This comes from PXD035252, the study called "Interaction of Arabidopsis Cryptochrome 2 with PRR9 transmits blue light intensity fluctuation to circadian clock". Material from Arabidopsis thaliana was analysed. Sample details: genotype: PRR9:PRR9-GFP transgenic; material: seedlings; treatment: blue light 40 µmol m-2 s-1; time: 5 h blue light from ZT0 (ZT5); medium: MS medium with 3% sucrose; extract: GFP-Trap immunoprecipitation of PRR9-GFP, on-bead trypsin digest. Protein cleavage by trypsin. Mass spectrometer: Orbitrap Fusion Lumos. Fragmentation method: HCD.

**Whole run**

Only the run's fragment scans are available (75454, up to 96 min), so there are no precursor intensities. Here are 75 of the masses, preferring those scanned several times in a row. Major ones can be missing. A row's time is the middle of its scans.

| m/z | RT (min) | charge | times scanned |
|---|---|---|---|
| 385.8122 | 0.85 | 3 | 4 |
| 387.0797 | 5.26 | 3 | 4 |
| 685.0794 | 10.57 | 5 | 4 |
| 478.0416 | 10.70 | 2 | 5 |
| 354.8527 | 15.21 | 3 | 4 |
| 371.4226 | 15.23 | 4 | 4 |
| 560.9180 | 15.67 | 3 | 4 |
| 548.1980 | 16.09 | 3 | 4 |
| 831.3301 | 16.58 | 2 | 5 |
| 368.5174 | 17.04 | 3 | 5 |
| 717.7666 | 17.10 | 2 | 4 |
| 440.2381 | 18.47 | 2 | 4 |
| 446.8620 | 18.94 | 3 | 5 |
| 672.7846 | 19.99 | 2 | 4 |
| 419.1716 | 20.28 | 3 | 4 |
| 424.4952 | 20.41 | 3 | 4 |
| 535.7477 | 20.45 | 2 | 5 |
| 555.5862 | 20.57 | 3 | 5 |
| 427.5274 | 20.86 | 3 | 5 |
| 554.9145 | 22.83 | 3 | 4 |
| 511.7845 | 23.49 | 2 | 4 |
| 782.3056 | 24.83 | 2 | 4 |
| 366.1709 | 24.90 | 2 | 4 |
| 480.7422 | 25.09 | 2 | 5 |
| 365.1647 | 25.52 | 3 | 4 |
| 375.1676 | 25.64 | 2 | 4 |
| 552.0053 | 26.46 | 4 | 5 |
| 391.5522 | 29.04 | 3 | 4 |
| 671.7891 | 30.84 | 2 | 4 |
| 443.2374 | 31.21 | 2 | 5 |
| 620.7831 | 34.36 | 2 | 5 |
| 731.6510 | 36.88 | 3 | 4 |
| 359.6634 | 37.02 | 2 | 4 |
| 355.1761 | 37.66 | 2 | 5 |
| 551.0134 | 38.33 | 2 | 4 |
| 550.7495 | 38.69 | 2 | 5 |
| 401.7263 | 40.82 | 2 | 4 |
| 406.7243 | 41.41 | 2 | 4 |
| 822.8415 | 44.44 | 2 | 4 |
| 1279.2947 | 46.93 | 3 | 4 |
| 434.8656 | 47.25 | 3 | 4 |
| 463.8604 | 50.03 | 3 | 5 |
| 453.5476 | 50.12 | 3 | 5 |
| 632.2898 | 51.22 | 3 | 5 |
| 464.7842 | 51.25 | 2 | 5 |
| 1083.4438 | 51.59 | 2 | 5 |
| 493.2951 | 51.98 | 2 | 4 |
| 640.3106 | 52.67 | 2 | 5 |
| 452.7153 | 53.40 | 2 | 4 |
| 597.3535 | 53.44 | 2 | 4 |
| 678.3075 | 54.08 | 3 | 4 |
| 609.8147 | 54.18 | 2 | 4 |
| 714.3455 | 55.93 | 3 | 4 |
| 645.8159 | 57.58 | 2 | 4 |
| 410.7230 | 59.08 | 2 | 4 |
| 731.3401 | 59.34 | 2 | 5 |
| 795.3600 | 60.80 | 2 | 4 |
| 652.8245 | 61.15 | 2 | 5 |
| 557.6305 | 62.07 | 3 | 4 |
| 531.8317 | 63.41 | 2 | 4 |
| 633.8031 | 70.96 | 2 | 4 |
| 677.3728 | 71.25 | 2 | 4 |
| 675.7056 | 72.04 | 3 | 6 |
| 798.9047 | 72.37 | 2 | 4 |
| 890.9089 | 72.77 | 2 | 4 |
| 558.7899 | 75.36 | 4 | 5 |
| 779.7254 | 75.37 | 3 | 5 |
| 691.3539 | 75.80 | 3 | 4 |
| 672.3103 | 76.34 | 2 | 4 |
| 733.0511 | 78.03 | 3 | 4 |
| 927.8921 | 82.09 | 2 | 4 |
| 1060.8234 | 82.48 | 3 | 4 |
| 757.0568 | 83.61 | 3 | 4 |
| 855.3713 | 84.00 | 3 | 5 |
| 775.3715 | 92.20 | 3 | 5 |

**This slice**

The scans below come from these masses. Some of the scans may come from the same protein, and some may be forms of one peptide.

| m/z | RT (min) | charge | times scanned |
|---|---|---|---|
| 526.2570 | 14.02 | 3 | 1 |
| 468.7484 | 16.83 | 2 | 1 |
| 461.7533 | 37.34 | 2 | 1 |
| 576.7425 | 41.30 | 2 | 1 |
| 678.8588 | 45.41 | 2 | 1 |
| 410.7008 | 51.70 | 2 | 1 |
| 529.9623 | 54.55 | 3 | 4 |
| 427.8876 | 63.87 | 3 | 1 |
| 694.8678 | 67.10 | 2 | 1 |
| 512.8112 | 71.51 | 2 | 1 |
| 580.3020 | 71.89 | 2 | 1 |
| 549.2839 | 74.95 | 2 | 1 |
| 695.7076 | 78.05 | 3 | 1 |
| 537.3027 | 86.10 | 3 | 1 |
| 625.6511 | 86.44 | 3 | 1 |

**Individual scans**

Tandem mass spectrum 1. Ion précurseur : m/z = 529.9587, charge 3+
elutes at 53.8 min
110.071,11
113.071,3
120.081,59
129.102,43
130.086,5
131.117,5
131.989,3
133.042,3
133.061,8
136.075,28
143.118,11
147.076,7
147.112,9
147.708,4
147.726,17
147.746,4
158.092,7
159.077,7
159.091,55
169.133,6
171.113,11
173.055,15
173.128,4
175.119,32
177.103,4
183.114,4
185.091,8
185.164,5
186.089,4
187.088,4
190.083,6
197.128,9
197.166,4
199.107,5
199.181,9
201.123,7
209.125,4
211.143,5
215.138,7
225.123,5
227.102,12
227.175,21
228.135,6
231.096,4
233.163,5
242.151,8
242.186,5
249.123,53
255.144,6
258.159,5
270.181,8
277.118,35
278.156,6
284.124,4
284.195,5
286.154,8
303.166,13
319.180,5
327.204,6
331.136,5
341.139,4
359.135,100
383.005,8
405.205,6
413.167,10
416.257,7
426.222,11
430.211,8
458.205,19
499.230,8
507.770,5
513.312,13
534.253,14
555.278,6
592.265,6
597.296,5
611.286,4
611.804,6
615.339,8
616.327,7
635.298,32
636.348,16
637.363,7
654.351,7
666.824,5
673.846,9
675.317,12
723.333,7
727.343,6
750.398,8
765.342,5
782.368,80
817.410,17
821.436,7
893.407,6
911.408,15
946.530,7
Peptide: KLPEADIANPLHNR
Confidence: very likely, 90%
Not ruled out: none
Annotated peaks:
110.071: imm(H)
158.092: y1-NH3
175.119: y1
242.186: b2
426.222: y3
636.348: y5
654.351: b6
673.846: y12++
750.398: y6
821.436: y7

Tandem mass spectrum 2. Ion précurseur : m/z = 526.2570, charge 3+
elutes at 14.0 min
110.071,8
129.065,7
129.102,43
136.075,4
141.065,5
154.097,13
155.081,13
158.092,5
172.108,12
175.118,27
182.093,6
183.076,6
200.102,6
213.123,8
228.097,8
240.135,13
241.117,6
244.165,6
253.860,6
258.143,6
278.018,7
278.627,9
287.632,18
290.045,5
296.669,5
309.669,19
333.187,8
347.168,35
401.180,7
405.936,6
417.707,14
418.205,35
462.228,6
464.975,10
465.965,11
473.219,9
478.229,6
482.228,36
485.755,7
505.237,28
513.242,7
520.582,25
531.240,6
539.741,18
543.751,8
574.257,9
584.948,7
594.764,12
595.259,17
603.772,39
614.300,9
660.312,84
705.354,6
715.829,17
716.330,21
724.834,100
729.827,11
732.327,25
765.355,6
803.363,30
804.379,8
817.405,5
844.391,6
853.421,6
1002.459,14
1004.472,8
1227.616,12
Peptide: KEIQDETDRETGR
Confidence: near certain, 99%
Not ruled out: none
Annotated peaks:
158.092: y1-NH3
175.118: y1
240.135: b2-H2O
241.117: b2-NH3
258.143: b2
309.669: y5++
333.187: y3
401.180: DRE internal
417.707: y7++
462.228: y4
473.219: y8-H2O++
482.228: y8++
520.582: precursor-NH3+++
539.741: y9++
594.764: y10-H2O++
595.259: y10-NH3++
603.772: y10++
660.312: y11++
715.829: y12-H2O++
716.330: y6-NH3
724.834: y12++

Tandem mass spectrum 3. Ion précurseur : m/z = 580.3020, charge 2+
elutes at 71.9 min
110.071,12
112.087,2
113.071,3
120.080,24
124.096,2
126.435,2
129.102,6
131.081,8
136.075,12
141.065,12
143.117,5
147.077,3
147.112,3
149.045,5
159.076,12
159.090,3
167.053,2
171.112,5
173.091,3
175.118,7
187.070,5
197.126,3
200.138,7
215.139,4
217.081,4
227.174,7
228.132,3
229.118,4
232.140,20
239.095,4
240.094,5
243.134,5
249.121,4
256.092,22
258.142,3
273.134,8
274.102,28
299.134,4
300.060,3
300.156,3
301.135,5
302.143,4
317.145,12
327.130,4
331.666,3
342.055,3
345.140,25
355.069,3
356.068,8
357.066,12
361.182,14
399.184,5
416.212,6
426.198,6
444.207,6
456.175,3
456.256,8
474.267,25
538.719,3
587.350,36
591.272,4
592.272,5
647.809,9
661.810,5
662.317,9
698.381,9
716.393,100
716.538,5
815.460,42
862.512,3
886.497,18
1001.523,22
Peptide: GTDAVEILEGR
Confidence: near certain, 99%
Not ruled out: none
Annotated peaks:
112.087: imm(R-NH3)
131.081: a2
141.065: b2-H2O
143.117: AV-CO internal
159.076: b2
171.112: AV internal
175.118: y1
187.070: DA internal
215.139: EI-CO internal
217.081: TD internal
227.174: IL internal
229.118: VE internal
232.140: y2
243.134: EI internal
256.092: b3-H2O
274.102: b3
300.156: AVE internal
317.145: a4
327.130: b4-H2O
345.140: b4
361.182: y3
416.212: a5
426.198: b5-H2O
444.207: b5
456.256: y4-H2O
474.267: y4
587.350: y5
698.381: y6-H2O
716.393: y6
815.460: y7
886.497: y8
1001.523: y9

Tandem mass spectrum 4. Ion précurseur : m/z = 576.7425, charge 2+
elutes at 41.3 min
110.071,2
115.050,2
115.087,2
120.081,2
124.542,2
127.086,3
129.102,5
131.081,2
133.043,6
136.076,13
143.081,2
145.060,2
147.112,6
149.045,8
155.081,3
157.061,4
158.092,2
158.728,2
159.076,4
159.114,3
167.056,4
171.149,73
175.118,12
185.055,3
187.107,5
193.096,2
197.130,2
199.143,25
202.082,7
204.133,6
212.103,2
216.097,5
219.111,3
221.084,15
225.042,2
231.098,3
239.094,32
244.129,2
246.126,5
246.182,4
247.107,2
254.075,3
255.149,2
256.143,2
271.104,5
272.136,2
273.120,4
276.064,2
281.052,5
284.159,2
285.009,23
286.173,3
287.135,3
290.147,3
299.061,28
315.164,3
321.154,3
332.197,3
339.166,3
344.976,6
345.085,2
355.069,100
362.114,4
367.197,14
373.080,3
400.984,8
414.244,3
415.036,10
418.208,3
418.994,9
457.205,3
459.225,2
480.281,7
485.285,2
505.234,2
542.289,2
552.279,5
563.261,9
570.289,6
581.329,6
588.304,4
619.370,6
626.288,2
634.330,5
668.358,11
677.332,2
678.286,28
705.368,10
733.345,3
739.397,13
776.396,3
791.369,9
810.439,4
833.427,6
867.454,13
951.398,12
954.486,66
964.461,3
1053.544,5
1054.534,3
Peptide: SNC[Carbamidomethyl]IDC[Carbamidomethyl]LDR
Confidence: very likely, 90%
Not ruled out: none
Annotated peaks:
133.043: imm(C(cam))
158.092: y1-NH3
175.118: y1
185.055: b2-NH3
202.082: b2
272.136: y2-H2O
273.120: y2-NH3
290.147: y2
345.085: b3-NH3
362.114: b3
563.261: y4
678.286: y5
791.369: y6
951.398: y7
Looks chimeric with: VVSGAASTLYGK/2 at m/z 576.82, with y1 147.112, b2 199.143, y2 204.133, b3 286.173, y3 367.197, y4 480.281, y5 581.329, y6 668.358, y7 739.397, y8 810.439, y9 867.454, y10 954.486

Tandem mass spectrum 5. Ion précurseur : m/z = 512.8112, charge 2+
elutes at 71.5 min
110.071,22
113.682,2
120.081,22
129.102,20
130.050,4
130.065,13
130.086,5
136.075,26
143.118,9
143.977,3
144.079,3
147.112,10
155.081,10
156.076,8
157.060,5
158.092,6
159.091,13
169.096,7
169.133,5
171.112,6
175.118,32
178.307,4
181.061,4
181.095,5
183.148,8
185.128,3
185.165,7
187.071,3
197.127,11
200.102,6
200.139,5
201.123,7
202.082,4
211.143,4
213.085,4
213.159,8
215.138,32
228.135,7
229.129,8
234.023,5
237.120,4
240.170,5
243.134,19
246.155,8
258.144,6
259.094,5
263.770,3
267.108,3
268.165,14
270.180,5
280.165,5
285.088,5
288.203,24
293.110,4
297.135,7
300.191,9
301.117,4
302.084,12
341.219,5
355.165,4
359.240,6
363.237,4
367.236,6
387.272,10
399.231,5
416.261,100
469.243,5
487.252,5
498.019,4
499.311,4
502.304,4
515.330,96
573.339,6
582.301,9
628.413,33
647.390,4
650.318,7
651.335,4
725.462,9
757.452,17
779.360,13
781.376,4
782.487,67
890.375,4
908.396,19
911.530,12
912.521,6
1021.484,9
Peptide: LEGPIQVLR
Confidence: near certain, 98%
Not ruled out: none
Annotated peaks:
158.092: y1-NH3
175.118: y1
215.138: a2
243.134: b2
268.165: GPI internal
288.203: y2
341.219: IQV internal
363.237: y6++
387.272: y3
515.330: y4
628.413: y5
725.462: y6
782.487: y7
911.530: y8
Looks chimeric with: AKGETYEEIVGLAR/3 at m/z 512.61, with b2 200.139, y2 246.155, y3 359.240, y4 416.261, b5 487.252, b6 650.318, y7 757.452, b7 779.360, b8 908.396, b9 1021.484

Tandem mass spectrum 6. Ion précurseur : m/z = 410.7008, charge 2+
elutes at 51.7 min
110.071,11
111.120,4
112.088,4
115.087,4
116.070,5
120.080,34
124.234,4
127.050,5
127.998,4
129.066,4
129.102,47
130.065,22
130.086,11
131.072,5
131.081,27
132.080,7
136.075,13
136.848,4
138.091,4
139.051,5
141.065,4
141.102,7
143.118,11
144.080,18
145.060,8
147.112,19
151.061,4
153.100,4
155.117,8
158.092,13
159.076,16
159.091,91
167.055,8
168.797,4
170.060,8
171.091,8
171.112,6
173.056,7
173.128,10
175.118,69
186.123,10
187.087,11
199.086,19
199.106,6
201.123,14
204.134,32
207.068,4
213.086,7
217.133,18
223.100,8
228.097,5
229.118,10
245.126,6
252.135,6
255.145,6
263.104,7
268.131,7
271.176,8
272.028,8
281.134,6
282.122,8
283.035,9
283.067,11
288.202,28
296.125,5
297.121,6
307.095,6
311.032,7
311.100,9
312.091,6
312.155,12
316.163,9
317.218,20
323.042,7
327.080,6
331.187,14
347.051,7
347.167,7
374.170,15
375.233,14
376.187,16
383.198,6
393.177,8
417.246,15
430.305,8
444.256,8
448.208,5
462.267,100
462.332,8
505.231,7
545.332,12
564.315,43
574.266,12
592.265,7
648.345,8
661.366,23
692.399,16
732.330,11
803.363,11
Peptide: DGWSSLR
Confidence: likely, 75%
Not ruled out: none of these [long shot, 25%]
Annotated peaks:
112.088: imm(R-NH3)
145.060: a2
158.092: y1-NH3
159.091: imm(W)
173.056: b2
175.118: y1
271.176: y2-NH3
288.202: y2
316.163: y5-NH3++
375.233: y3
444.256: y4-H2O
462.267: y4
648.345: y5

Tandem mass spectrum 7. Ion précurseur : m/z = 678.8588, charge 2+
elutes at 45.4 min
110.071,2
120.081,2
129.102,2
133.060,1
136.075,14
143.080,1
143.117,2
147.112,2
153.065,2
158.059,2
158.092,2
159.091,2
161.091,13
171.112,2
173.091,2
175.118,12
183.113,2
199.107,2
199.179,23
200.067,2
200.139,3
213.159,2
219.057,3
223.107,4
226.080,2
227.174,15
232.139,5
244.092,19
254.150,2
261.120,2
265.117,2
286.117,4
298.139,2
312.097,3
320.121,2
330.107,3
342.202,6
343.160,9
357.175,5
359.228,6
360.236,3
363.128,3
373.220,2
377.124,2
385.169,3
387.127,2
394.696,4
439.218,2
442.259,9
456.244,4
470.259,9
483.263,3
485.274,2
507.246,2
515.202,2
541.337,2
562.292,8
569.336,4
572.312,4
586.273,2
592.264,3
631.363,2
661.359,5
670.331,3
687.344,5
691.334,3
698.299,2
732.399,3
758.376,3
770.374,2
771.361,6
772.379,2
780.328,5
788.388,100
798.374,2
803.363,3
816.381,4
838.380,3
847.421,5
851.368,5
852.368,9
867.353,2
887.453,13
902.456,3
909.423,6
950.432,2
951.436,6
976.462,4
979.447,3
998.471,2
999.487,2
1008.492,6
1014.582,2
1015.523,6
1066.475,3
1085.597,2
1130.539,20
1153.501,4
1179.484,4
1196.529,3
Peptide: LIDQVPESNSVR
Confidence: near certain, 99%
Not ruled out: none
Annotated peaks:
158.092: y1-NH3
175.118: y1
199.179: a2
227.174: b2
244.092: DQ internal
342.202: b3
343.160: DQV internal
357.175: IDQ internal
394.696: y7++
456.244: IDQV internal
470.259: b4
562.292: y5
691.334: y6
770.374: y7-H2O
771.361: y7-NH3
788.388: y7
887.453: y8
1130.539: y10

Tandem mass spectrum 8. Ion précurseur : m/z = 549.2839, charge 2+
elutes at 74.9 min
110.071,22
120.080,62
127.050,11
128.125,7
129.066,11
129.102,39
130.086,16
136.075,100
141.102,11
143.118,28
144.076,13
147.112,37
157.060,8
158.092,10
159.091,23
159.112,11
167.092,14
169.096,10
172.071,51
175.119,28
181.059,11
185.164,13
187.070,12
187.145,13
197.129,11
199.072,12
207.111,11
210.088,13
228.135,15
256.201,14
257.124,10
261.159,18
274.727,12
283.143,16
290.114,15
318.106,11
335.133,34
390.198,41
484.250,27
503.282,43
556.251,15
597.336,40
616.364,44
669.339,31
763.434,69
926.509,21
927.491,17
Peptide: NGYFLLNEK
Confidence: near certain, 99%
Not ruled out: none
Annotated peaks:
120.080: imm(F)
129.102: y1-H2O
130.086: y1-NH3
136.075: imm(Y)
144.076: a2
147.112: y1
172.071: b2
228.135: LN internal
261.159: FL internal
318.106: b3-NH3
335.133: b3
390.198: y3
503.282: y4
616.364: y5
763.434: y6

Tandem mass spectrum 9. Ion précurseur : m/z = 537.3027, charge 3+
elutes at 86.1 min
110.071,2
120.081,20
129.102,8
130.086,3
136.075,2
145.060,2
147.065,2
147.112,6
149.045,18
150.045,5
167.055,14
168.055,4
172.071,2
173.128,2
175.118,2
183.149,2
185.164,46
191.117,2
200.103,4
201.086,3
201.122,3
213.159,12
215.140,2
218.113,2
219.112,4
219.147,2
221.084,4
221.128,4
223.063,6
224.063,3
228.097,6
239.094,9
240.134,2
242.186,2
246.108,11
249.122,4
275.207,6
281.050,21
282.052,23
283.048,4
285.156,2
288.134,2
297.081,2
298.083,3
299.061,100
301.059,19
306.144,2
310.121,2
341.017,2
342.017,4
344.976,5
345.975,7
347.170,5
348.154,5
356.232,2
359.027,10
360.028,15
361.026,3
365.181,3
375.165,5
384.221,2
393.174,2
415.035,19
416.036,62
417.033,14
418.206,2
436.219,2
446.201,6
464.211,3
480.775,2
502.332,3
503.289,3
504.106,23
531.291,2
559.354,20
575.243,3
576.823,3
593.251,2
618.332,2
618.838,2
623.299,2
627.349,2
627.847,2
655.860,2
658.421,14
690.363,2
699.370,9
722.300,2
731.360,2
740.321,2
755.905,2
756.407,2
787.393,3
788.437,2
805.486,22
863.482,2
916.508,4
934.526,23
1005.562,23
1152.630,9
Peptide: VLSGTFAEFVGNLKK
Confidence: near certain, 99%
Not ruled out: none
Annotated peaks:
120.081: imm(F)
129.102: y1-H2O
130.086: y1-NH3
147.112: y1
185.164: a2
213.159: b2
228.097: SGT-H2O internal
246.108: SGT internal
275.207: y2
285.156: GNL internal
288.134: GTF-H2O internal
306.144: GTF internal
348.154: FAE internal
384.221: VGNL internal
393.174: SGTF internal
418.206: FVGN internal
502.332: y4
503.289: y9++
531.291: precursor-H2O+++
559.354: y5
576.823: y10++
618.332: y11-H2O++
618.838: y11-NH3++
627.349: y11++
627.847: y11++ 13C
655.860: y12++
658.421: y6
690.363: y13-H2O++
699.370: y13++
755.905: y14++
756.407: y14++ 13C
787.393: b8-H2O
805.486: y7
916.508: y8-H2O
934.526: y8
1005.562: y9
1152.630: y10

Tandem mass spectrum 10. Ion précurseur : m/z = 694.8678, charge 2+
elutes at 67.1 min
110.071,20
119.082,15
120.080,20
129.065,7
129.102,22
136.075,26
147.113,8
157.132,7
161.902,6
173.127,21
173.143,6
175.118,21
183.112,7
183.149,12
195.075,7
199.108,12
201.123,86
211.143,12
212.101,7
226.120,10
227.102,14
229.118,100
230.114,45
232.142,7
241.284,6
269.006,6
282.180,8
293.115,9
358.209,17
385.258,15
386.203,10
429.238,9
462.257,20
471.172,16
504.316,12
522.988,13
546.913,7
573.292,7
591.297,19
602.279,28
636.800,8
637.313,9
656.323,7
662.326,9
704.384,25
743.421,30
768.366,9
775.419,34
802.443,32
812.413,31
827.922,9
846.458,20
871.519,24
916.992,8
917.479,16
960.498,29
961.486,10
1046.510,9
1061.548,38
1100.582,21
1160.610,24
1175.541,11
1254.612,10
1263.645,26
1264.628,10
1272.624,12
Peptide: VEVTNAAIESLDK
Confidence: near certain, 99%
Not ruled out: none
Annotated peaks:
129.102: y1-H2O
147.113: y1
201.123: a2
229.118: b2
386.203: VTNA internal
429.238: b4
462.257: y4
573.292: y5-H2O
591.297: y5
704.384: y6
775.419: y7
846.458: y8
960.498: y9
1061.548: y10
1160.610: y11
1272.624: y12-NH3

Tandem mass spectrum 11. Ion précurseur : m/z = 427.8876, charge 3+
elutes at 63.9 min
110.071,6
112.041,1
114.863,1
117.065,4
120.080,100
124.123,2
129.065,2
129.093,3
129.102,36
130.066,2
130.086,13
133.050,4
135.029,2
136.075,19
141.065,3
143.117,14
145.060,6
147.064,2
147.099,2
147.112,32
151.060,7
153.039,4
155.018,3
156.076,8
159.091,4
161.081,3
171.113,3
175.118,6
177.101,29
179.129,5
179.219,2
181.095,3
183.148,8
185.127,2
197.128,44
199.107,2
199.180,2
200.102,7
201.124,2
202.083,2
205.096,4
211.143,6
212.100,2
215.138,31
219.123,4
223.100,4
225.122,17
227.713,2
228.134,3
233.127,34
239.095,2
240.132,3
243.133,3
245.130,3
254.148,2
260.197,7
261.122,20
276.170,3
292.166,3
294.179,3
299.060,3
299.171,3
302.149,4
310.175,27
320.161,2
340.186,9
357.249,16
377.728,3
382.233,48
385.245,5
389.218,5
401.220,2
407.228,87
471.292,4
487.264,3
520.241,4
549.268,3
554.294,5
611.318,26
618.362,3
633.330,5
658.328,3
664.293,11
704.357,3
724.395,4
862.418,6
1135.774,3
Peptide: SGFKEDFNPLK
Confidence: near certain, 99%
Not ruled out: none
Annotated peaks:
117.065: a2
120.080: imm(F)
129.102: y1-H2O
130.086: y1-NH3
145.060: b2
147.112: y1
179.129: y3++
260.197: y2
357.249: y3
471.292: y4
520.241: FKED internal
549.268: b5
618.362: y5
664.293: b6
862.418: y7

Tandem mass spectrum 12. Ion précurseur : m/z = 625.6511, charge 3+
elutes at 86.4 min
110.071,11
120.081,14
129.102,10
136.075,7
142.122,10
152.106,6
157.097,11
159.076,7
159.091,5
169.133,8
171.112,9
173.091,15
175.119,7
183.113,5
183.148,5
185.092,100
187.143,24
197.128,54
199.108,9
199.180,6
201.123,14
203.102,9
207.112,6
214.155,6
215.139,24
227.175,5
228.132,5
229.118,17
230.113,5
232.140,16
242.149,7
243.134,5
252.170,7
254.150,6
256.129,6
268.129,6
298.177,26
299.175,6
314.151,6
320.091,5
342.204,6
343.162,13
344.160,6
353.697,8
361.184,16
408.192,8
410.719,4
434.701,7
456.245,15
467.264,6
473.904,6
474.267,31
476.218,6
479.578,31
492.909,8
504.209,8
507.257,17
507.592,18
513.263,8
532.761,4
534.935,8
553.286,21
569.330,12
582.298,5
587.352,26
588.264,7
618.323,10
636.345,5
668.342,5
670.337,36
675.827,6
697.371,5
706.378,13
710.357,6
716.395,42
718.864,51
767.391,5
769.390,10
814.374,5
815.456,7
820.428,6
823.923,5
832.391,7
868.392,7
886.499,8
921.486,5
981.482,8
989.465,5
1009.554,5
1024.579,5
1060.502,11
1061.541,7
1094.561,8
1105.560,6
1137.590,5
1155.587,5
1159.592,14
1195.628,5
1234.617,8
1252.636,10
Compared with scan 3, the neutral mass is about 715.34 Da heavier. The peaks in common include that scan's y1, y2, y3, y4, y5, y6, y7 and y8. Moved by the same mass: that scan's b3 to 989.465 (b9 here), b4 to 1060.502 (b10 here).
Peptide: IDLMDKGTDAVEILEGR
Confidence: very likely, 90%
Not ruled out: none
Annotated peaks:
175.119: y1
201.123: a2
229.118: b2
232.140: y2
342.204: b3
344.160: y3-NH3
361.184: y3
474.267: y4
587.352: y5
588.264: b5
716.395: y6
767.391: y14++
815.456: y7
823.923: y15++
886.499: y8
989.465: b9
1060.502: b10
1159.592: y11

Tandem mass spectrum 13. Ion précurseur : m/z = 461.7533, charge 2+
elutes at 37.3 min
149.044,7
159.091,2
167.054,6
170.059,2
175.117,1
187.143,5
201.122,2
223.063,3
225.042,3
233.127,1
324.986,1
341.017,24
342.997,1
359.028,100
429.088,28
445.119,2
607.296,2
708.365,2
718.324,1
Peptide: TLGQGTFAK
Confidence: toss-up, 60%
Not ruled out: none of these [toss-up, 40%]
Annotated peaks:
187.143: a2
201.122: y2-NH3
708.365: y7

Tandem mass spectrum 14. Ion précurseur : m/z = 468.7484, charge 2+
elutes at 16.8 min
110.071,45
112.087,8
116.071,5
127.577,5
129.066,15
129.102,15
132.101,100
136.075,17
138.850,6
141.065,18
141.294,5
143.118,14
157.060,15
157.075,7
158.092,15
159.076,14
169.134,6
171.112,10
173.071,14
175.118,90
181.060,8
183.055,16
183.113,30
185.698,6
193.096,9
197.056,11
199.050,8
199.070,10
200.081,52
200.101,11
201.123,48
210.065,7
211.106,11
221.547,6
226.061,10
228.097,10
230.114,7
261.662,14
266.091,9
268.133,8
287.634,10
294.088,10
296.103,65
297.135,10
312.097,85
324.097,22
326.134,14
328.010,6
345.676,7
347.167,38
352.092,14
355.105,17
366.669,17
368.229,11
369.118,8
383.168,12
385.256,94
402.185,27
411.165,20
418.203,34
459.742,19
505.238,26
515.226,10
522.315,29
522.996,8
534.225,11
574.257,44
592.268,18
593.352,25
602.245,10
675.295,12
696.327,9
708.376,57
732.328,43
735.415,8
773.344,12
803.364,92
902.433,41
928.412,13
Peptide: EVDAHPIR
Confidence: very likely, 85%
Not ruled out: none of these [long shot, 15%]
Annotated peaks:
110.071: imm(H)
112.087: imm(R-NH3)
158.092: y1-NH3
175.118: y1
201.123: a2
211.106: b2-H2O
261.662: y4++
326.134: b3-H2O
368.229: y3-NH3
385.256: y3
459.742: precursor-H2O++
522.315: y4
534.225: b5-H2O
593.352: y5
708.376: y6

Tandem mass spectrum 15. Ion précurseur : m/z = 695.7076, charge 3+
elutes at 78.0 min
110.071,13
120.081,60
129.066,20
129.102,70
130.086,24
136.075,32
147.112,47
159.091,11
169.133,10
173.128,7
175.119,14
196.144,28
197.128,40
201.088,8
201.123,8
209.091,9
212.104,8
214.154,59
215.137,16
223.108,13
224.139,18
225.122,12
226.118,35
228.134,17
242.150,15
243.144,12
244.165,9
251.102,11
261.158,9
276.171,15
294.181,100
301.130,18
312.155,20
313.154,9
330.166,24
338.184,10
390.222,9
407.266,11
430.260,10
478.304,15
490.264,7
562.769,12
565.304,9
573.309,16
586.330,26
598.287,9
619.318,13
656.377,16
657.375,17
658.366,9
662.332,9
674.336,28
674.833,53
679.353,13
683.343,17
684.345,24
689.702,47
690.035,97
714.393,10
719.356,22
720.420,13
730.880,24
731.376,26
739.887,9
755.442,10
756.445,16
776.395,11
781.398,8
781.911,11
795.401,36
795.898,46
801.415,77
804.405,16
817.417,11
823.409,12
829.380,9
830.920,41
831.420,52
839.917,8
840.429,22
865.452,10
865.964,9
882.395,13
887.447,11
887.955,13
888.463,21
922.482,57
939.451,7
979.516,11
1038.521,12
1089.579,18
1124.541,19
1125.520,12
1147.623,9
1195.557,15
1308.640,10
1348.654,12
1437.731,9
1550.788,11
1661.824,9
Peptide: QINKPRPVDDSDLEAIFK
Confidence: very likely, 90%
Not ruled out: none
Annotated peaks:
120.081: imm(F)
129.102: y1-H2O
130.086: y1-NH3
147.112: y1
169.133: PV-CO internal
197.128: PV internal
201.088: EA internal
214.154: a2
224.139: b2-H2O
225.122: b2-NH3
228.134: IN internal
242.150: b2
243.144: NK internal
261.158: IF internal
276.171: y2-H2O
294.181: y2
312.155: PVD internal
338.184: b3-H2O
407.266: y3
478.304: y4
573.309: b10-H2O++
674.336: b12-H2O++
674.833: y12++
683.343: b12++
689.702: precursor-H2O+++
690.035: precursor-NH3+++
720.420: y6
730.880: b13-H2O++
731.376: b13-NH3++
739.887: b13++
795.401: b14-H2O++
795.898: b14-NH3++
801.415: y14++
804.405: b14++
830.920: b15-H2O++
831.420: b15-NH3++
839.917: b15++
865.452: y15++
887.447: b16-H2O++
887.955: b16-NH3++
888.463: b16-NH3++ 13C
922.482: y8
1348.654: y12
1661.824: b15-NH3

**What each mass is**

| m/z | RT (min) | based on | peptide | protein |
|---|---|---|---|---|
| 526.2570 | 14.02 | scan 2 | KEIQDETDRETGR | DRP1A |
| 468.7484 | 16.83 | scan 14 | EVDAHPIR | - |
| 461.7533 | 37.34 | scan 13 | TLGQGTFAK (uncertain) | CIPK26, if the peptide is right |
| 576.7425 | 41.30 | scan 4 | SNC[Carbamidomethyl]IDC[Carbamidomethyl]LDR | SAC7 (or a close relative) |
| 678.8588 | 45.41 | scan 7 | LIDQVPESNSVR | SAC7 |
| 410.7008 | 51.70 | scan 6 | DGWSSLR (uncertain) | SAC7, if the peptide is right |
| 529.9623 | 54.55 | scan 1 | KLPEADIANPLHNR | BCHC2 |
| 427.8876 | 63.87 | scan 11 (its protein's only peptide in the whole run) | SGFKEDFNPLK | TS2 (rests on one peptide) |
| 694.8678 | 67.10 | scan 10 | VEVTNAAIESLDK | DRP1A |
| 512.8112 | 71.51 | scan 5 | LEGPIQVLR | BCHC2 |
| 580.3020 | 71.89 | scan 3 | GTDAVEILEGR | DRP1A |
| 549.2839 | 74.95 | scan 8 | NGYFLLNEK | SAC7 (or a close relative) |
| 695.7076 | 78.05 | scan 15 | QINKPRPVDDSDLEAIFK | hypothetical protein (A0A654F6U1) |
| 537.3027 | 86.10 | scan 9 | VLSGTFAEFVGNLKK | hypothetical protein (A0A654F6U1) |
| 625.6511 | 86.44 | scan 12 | IDLMDKGTDAVEILEGR | DRP1A |

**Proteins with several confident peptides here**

- Scans 1 and 5: 2 peptides of BEACH domain-containing protein C2 (BCHC2, F4IG73). These scans cover residues 8-21 and 2793-2801 of its 3001 residues.
- Scans 2, 3, 10 and 12: 4 peptides of Phragmoplastin DRP1A (DRP1A, P42697). These scans cover residues 105-117, 213-229 and 455-467 of its 610 residues.
- Scans 4, 7 and 8: 3 peptides of Phosphoinositide phosphatase SAC7 (SAC7, Q9C5G5). These scans cover residues 47-58, 373-381 and 394-402 of its 597 residues. 2 of the peptides could also come from a close relative. Scan 6 may belong here too.
- Scans 9 and 15: 2 peptides of hypothetical protein (At3g09210, A0A654F6U1). These scans cover residues 192-209 and 285-299 of its 333 residues.